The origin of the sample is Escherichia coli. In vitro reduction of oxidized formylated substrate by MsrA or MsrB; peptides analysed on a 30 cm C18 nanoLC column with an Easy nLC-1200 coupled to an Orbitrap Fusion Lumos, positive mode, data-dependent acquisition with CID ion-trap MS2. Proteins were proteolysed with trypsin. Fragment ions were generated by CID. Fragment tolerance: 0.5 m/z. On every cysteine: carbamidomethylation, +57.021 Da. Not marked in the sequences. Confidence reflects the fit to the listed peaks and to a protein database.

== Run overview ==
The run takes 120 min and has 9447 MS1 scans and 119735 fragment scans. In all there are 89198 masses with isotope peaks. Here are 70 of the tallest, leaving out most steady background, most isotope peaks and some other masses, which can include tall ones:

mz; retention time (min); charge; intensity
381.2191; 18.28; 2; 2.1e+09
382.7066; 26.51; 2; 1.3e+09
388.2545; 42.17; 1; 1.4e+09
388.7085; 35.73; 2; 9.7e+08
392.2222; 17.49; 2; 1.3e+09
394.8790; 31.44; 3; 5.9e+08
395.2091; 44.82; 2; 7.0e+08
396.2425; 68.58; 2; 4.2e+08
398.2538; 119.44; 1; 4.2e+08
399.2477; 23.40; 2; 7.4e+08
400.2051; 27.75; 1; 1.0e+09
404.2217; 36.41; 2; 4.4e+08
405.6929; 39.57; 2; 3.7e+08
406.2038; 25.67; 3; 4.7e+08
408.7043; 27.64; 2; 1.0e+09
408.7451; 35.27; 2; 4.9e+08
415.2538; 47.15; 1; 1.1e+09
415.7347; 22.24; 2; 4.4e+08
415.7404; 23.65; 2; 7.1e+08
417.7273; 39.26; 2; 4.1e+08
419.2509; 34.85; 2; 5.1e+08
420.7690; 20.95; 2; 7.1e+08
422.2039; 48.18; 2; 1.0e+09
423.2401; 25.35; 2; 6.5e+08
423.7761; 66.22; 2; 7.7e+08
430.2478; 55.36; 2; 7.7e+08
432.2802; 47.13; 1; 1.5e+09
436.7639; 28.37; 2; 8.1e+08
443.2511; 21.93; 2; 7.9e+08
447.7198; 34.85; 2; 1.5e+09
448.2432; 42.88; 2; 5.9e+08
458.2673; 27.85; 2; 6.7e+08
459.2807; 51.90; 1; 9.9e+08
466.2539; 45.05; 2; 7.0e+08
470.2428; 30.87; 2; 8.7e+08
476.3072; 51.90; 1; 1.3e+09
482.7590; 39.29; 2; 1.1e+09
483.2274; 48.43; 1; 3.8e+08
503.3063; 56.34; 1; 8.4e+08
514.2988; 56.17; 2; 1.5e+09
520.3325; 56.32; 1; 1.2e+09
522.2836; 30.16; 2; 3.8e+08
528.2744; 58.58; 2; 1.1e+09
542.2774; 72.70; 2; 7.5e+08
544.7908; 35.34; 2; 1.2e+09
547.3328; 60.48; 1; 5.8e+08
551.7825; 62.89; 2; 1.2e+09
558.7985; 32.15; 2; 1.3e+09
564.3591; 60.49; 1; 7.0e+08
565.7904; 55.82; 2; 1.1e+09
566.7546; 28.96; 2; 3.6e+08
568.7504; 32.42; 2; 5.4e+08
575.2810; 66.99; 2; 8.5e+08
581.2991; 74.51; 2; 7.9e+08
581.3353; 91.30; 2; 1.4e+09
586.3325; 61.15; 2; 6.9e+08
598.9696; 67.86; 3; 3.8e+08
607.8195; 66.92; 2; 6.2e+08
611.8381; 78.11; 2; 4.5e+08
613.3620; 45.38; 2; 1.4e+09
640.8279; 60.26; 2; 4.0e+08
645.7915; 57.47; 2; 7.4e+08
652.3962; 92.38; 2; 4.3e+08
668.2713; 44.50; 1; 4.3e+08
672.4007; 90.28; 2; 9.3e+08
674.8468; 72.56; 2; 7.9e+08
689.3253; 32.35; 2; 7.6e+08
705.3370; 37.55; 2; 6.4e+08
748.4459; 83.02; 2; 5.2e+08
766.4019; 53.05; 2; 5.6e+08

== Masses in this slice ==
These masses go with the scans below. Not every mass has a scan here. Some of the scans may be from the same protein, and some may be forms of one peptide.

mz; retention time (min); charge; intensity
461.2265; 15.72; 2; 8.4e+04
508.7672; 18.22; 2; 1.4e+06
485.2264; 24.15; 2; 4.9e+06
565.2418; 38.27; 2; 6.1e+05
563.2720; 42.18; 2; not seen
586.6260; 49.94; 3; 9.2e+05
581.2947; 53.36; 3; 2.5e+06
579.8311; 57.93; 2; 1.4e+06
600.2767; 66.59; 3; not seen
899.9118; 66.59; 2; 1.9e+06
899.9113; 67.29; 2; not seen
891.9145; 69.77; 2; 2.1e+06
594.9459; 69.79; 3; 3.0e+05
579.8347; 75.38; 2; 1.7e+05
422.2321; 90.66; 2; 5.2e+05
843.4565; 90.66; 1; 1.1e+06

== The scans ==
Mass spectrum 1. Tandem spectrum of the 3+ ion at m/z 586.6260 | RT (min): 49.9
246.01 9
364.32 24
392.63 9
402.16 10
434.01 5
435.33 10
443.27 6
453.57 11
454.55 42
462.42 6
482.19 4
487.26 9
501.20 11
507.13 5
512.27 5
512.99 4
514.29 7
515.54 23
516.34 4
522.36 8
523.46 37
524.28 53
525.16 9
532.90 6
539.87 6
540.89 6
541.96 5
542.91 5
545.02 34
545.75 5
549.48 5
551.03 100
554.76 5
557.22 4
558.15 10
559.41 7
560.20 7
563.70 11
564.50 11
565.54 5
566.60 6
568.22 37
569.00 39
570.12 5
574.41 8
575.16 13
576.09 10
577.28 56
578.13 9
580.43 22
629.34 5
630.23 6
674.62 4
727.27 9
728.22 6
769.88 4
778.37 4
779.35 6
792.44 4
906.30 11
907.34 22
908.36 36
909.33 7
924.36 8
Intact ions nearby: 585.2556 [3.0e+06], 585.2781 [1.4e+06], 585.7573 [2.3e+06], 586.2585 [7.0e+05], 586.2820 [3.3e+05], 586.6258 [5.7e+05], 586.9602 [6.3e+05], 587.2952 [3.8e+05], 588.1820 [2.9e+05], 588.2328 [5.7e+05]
Likeliest peptide: KPLW(ox)CGDTGPEVVQR (50%); else KP(ox)LWCGDTGPEVVQR (10%)
Localization is not certain.
Annotated peaks for the leading candidate:
y6++ 364.32
y7++ 392.63
y3 402.16
y8++ 443.27
y4 or y9++ 501.20
b4-NH3 524.28
b4-NH3 isotope 525.16
b11++ 629.34
y5 630.23
y6 727.27
b14++ 792.44

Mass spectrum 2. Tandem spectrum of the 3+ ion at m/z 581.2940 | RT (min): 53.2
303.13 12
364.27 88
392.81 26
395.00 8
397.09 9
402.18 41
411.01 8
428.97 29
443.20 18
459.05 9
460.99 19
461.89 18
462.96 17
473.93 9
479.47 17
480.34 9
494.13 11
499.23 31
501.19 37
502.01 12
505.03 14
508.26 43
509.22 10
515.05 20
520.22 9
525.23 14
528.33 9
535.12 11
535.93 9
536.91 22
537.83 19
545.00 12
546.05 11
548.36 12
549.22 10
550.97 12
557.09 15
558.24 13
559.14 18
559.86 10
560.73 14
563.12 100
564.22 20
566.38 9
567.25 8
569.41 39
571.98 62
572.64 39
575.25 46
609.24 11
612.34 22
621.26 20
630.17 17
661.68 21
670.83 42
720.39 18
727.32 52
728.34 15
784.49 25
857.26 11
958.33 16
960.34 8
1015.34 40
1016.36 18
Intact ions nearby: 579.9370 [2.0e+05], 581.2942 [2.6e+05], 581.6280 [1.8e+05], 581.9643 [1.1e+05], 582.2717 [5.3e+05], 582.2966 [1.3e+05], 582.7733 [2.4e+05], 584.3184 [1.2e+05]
Likeliest peptide: KPLWCGDTGPEVVQR (99%)
Annotated peaks:
y2 303.13
y6++ 364.27
y7++ 392.81
y3 402.18
y8++ 443.20
b9-H2O++ 499.23
y4 501.19
y4 isotope 502.01
b9++ 508.26
b4 525.23
parent-H2O+++ 575.25
y11++ 609.24
b11-H2O++ or y5-H2O 612.34
b11++ 621.26
y5 630.17
b12++ 670.83
b13++ 720.39
y6 727.32
y6 isotope 728.34
b14++ or y7 784.49
b7 857.26
b8 958.33
b9 1015.34
b9 isotope 1016.36

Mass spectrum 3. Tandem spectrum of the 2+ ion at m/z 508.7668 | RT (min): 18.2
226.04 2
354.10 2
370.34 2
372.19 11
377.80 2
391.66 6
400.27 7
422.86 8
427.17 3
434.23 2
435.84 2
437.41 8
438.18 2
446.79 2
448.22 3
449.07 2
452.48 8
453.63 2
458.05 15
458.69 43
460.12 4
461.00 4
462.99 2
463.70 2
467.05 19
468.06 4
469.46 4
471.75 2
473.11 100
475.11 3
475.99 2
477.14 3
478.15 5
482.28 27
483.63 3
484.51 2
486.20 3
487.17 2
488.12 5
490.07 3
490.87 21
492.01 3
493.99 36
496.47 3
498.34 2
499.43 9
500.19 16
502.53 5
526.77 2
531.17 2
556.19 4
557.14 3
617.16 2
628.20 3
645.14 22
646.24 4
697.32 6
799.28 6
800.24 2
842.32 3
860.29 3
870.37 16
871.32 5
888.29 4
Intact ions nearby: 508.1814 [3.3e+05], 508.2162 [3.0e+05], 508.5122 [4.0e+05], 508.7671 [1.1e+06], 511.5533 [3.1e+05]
Likeliest peptide: RYPNNPGAK (99%)
Annotated peaks:
y4 372.19
y5 486.20
b4 531.17
b5-NH3 628.20
b5 645.14
b5 isotope 646.24
y7 697.32
b7 799.28
b7 isotope 800.24
y8 860.29
b8 870.37
b8 isotope 871.32

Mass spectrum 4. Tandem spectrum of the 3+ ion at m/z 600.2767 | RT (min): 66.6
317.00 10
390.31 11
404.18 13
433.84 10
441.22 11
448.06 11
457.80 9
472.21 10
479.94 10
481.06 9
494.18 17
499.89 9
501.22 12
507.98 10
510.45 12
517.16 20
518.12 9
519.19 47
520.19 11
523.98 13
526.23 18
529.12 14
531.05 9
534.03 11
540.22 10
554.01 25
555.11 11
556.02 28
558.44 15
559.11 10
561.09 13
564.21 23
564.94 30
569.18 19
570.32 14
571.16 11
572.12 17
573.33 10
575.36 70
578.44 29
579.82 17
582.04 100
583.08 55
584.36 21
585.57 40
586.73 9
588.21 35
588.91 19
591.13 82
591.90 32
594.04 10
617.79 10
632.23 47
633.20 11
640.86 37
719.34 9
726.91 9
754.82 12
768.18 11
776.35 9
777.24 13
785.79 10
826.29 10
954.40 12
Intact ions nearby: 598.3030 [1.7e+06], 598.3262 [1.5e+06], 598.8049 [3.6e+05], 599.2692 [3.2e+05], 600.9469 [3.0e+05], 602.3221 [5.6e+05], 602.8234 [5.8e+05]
Likeliest peptide: unidentified

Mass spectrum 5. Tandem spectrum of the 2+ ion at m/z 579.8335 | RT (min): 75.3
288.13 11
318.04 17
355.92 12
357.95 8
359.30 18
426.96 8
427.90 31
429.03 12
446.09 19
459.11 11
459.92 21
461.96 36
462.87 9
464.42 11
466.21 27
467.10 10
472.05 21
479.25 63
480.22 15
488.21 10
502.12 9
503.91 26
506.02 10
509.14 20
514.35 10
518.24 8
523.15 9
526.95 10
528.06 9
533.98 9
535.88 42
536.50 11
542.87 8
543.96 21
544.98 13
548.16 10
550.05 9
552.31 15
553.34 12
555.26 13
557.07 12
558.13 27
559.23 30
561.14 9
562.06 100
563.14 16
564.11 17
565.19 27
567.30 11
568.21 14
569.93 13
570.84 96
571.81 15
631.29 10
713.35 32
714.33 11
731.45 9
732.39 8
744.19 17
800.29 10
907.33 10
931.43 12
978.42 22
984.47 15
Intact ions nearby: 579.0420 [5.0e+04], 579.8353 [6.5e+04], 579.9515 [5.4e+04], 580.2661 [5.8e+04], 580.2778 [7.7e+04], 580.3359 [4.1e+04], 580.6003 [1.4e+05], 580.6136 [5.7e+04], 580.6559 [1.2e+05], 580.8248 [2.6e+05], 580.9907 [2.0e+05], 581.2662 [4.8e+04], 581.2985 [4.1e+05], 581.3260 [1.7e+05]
Likeliest peptide: INW(diox)QLLAIR (90%)
Annotated peaks:
y2 288.13
y3 359.30
b3 446.09
y4 472.05
b4-NH3 557.07
parent-H2O++ 570.84
y6 713.35
y6 isotope 714.33
b6 800.29
y7 931.43
b8 984.47

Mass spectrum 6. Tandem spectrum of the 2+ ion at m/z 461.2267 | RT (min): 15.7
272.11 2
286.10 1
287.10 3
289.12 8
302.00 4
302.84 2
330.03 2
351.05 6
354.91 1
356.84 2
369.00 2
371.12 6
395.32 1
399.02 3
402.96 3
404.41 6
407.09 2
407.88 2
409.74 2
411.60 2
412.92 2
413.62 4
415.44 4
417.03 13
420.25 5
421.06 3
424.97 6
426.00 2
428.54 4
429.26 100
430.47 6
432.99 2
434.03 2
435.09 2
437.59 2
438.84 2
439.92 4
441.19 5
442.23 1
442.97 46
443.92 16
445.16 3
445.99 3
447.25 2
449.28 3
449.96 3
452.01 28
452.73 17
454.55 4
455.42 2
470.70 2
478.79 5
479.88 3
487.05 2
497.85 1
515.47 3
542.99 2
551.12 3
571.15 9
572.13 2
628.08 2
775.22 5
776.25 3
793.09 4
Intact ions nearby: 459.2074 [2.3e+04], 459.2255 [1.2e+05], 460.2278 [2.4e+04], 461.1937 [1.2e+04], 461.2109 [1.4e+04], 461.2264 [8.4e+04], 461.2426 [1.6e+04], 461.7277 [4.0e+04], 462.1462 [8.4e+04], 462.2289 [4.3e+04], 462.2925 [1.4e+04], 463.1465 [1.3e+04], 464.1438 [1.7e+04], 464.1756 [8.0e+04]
Likeliest peptide: RVDAEGM(ox)K (95%)
Annotated peaks:
y3 351.05
b3 371.12
parent-H2O++ 452.01
y5 551.12
b5 571.15
b5 isotope 572.13
b7 775.22
b7 isotope 776.25

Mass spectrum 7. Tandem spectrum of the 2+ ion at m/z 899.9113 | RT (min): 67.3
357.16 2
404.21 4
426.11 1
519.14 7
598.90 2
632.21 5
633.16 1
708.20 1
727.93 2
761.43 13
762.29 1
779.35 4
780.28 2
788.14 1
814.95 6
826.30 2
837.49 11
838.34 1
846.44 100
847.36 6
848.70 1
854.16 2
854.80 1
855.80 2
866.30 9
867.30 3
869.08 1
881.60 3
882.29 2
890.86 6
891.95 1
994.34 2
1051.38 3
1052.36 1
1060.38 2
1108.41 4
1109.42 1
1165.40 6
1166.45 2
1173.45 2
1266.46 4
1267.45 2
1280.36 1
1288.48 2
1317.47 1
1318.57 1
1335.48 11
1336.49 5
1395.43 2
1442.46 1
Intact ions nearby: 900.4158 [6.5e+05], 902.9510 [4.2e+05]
Likeliest peptide: VAW(ox)CTGGGQSFIDSAAR (70%)
Annotated peaks:
y4 404.21
y5 519.14
y6 632.21
y6 isotope 633.16
y7-H2O 761.43
y7 779.35
y7 isotope 780.28
y15++ 814.95
y8 866.30
y8 isotope 867.30
parent-H2O++ 890.86
y10 1051.38
y10 isotope 1052.36
y11 1108.41
y11 isotope 1109.42
y12 1165.40
y12 isotope 1166.45
y13 1266.46
y13 isotope 1267.45

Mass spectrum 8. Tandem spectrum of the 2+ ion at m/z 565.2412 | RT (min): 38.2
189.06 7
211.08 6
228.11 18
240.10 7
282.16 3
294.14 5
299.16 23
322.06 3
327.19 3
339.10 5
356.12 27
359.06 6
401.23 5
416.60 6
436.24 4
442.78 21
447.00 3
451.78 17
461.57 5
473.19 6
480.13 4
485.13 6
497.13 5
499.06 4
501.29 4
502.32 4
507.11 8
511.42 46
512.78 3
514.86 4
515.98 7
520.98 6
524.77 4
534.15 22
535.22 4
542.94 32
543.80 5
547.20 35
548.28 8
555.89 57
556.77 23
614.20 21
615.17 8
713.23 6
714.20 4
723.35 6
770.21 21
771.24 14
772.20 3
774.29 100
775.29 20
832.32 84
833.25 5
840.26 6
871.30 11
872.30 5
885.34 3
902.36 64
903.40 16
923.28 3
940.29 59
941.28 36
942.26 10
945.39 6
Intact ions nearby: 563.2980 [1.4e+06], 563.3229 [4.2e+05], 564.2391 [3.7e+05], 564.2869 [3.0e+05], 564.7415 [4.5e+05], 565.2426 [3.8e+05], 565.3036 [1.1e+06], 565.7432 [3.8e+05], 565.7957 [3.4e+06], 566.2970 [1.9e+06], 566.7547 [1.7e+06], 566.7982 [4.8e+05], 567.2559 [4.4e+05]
Likeliest peptide: no reliable match

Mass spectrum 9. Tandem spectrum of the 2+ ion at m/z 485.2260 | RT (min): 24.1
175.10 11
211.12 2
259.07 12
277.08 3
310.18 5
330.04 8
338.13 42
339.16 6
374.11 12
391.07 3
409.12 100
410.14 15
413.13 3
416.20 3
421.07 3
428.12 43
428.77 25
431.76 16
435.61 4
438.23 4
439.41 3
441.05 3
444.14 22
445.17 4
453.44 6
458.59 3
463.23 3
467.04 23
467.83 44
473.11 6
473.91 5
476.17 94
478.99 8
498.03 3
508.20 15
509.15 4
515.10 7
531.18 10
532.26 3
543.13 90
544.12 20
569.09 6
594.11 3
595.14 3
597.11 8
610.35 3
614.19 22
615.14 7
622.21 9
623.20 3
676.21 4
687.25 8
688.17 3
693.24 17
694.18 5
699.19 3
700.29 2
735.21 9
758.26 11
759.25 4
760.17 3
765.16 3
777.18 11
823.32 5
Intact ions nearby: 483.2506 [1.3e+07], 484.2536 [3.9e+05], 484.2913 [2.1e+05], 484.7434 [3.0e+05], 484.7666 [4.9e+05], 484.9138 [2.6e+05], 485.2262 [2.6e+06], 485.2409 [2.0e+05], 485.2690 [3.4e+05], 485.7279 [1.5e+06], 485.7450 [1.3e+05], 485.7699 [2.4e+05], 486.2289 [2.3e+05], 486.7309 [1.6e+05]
Likeliest peptide: EM(ox)ANVAYR (99%)
Annotated peaks:
y1 175.10
b2-H2O 259.07
b2 277.08
b3-H2O 330.04
y2 338.13
y3 409.12
y3 isotope 410.14
b4-H2O 444.14
parent-H2O++ 476.17
y4 508.20
y4 isotope 509.15
b5-H2O 543.13
b6-H2O 614.19
y5 622.21
y5 isotope 623.20
y6 693.24
y6 isotope 694.18
b7-H2O 777.18
y7-NH3 823.32

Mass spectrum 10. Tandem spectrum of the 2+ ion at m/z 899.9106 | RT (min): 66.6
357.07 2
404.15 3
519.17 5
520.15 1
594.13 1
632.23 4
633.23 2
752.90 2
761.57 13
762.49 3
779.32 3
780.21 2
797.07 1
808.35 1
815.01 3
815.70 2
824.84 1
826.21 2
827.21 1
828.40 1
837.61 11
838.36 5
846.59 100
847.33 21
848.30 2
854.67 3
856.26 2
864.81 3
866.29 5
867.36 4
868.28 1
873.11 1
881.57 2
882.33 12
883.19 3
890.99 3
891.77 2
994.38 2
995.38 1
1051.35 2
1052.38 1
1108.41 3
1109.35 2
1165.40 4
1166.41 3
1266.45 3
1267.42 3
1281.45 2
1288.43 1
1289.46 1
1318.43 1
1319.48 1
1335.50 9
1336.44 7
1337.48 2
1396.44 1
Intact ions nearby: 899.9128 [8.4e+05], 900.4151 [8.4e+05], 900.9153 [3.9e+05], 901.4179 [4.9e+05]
Likeliest peptide: VAW(ox)CTGGGQSFIDSAAR (70%)
Annotated peaks:
y4 404.15
y5 519.17
y5 isotope 520.15
y6 632.23
y6 isotope 633.23
y7 779.32
y7 isotope 780.21
y15++ 815.01
y8 866.29
y8 isotope 867.36
parent-H2O++ 890.99
y11 1108.41
y11 isotope 1109.35
y12 1165.40
y12 isotope 1166.41
y13 1266.45

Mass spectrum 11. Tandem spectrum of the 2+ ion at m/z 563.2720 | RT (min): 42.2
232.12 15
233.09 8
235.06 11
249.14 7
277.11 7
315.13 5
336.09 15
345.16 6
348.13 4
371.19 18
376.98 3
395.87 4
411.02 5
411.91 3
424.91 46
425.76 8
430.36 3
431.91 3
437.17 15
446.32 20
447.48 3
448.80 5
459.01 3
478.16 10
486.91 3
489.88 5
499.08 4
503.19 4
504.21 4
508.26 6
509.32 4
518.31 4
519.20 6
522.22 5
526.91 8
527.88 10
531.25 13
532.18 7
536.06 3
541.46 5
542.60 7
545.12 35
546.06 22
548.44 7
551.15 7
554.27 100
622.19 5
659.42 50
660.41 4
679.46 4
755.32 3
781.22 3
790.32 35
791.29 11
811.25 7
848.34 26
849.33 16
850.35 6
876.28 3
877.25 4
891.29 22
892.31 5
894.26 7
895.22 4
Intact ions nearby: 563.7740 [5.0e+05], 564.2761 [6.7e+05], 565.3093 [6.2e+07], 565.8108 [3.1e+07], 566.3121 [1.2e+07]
Likeliest peptide: AM(diox)TPANYIGR (90%)
Annotated peaks:
y2 232.12
b2 235.06
b3 336.09
y3 345.16
y8-H2O++ 437.17
y8++ 446.32
b5 504.21
y4 508.26
y9++ 527.88
parent-H2O++ 554.27
b7 781.22
y7 790.32
y7 isotope 791.29
b8-H2O 876.28
b8-NH3 877.25

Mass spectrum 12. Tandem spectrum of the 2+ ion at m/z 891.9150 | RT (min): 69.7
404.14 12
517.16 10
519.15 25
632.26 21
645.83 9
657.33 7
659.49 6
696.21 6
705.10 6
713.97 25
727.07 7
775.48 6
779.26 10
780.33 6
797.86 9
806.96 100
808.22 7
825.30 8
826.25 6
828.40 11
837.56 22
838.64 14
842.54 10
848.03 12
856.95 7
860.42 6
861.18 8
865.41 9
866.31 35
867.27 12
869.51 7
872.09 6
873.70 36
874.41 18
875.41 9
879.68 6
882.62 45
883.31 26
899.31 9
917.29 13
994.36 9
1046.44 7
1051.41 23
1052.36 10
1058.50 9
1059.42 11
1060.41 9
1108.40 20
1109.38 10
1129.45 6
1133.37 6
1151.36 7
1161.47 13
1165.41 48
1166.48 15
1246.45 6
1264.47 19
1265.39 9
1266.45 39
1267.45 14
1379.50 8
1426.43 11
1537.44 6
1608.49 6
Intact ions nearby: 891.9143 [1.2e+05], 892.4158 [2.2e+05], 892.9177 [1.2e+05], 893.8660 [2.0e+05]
Likeliest peptide: VAWCTGGGQSFIDSAAR (99%)
Annotated peaks:
y4 404.14
b4 517.16
y5 519.15
y6 632.26
y14++ 713.97
y7 779.26
y7 isotope 780.33
y15-H2O++ 797.86
y15++ 806.96
y16++ 842.54
y8 866.31
y8 isotope 867.27
parent-H2O++ 882.62
b9-H2O 899.31
b9 917.29
y9 994.36
y10 1051.41
y10 isotope 1052.36
y11 1108.40
y11 isotope 1109.38
b11-H2O 1133.37
b11 1151.36
y12 1165.41
y12 isotope 1166.48
b12-H2O 1246.45
b12 1264.47
b12 isotope 1265.39
y13 1266.45
y13 isotope 1267.45
b13 1379.50
y14 1426.43
b15 1537.44
b16 1608.49

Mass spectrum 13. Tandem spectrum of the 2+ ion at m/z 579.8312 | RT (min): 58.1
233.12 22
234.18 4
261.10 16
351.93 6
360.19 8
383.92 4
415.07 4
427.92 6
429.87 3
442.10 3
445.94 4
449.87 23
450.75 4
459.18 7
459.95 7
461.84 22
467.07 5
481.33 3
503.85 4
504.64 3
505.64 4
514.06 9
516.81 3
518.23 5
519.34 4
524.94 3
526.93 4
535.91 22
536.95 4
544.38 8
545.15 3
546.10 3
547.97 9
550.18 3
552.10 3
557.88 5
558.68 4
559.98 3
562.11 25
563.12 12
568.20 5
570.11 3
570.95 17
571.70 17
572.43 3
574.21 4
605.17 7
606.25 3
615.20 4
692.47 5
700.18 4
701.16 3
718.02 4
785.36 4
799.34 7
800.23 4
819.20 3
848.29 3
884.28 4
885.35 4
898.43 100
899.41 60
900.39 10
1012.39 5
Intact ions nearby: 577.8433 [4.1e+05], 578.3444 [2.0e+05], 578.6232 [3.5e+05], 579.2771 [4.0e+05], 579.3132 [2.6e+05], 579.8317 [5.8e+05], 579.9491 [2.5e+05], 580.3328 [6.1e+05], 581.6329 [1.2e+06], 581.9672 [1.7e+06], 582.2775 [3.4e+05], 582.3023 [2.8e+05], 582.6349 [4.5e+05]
Likeliest peptide: M(ox)LPTQLVNVK (99%)
Annotated peaks:
a2 233.12
b2 261.10
y3 360.19
y8++ 449.87
b5-NH3 570.11
parent-H2O++ 570.95
parent-NH3++ 571.70
b6 700.18
b7 799.34
b7 isotope 800.23
y8 898.43
y8 isotope 899.41
b9 1012.39

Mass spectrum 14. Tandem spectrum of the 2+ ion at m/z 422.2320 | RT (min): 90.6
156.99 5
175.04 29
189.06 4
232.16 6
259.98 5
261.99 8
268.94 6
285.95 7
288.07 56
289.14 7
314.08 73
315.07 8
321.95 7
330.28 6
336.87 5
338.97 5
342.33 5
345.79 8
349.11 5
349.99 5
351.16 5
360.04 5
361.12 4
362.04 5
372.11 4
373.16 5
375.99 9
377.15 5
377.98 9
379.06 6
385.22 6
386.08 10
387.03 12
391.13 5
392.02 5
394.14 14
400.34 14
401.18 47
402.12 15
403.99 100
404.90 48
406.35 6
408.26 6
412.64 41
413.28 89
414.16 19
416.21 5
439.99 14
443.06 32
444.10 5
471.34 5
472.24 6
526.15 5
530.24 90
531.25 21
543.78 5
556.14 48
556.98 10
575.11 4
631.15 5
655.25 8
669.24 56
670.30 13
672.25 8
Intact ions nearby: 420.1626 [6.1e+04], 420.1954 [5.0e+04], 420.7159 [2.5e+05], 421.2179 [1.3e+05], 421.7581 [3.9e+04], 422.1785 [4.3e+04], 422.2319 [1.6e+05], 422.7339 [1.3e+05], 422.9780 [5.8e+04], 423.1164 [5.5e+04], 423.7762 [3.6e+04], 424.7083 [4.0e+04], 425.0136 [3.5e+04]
Likeliest peptide: TPDELLR (90%)
Annotated peaks:
y1-H2O 156.99
y1 175.04
a3 285.95
y2 288.07
b3 314.08
y3 401.18
y3 isotope 402.12
parent-H2O++ 413.28
b4 443.06
b4 isotope 444.10
y4 530.24
y4 isotope 531.25
b5 556.14
b5 isotope 556.98
b6 669.24
b6 isotope 670.30

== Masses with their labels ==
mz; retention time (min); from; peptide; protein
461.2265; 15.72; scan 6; RVDAEGM(ox)K; purB
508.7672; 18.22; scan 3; RYPNNPGAK; lpoA
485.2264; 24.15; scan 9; EM(ox)ANVAYR; purB
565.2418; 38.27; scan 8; unassigned; -
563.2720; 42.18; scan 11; AM(diox)TPANYIGR; purB
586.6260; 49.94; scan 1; KPLW(ox)CGDTGPEVVQR (only a guess); ybgI, if the peptide is right
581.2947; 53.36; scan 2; KPLWCGDTGPEVVQR; ybgI
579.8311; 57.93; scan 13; M(ox)LPTQLVNVK; lpoA
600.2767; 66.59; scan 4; unassigned; -
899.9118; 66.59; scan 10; VAW(ox)CTGGGQSFIDSAAR (uncertain); ybgI, if the peptide is right
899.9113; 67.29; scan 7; VAW(ox)CTGGGQSFIDSAAR (uncertain); ybgI, if the peptide is right
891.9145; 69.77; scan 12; VAWCTGGGQSFIDSAAR; ybgI
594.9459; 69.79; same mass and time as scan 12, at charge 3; VAWCTGGGQSFIDSAAR; ybgI
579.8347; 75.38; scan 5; INW(diox)QLLAIR; lpoA
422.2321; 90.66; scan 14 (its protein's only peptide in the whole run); TPDELLR; Type I-E CRISPR-associated protein Cse2/CasB (A0A9Q6ZIT7) (rests on one peptide)
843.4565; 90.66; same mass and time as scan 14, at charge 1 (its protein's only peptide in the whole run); TPDELLR; Type I-E CRISPR-associated protein Cse2/CasB (A0A9Q6ZIT7) (rests on one peptide)

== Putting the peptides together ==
- Scans 2 and 12: 2 peptides of GTP cyclohydrolase 1 type 2 homolog (ybgI, P0AFP8). These scans cover residues 153-184 of its 247 residues. Scans 1, 7 and 10 may belong here too.
- Scans 3, 5 and 13: 3 peptides of Penicillin-binding protein activator LpoA (lpoA, P45464). These scans cover residues 63-71 and 231-249 of its 678 residues.
- Scans 6, 9 and 11: 3 peptides of Adenylosuccinate lyase (purB, P0AB89). These scans cover residues 183-190, 413-420 and 438-447 of its 456 residues.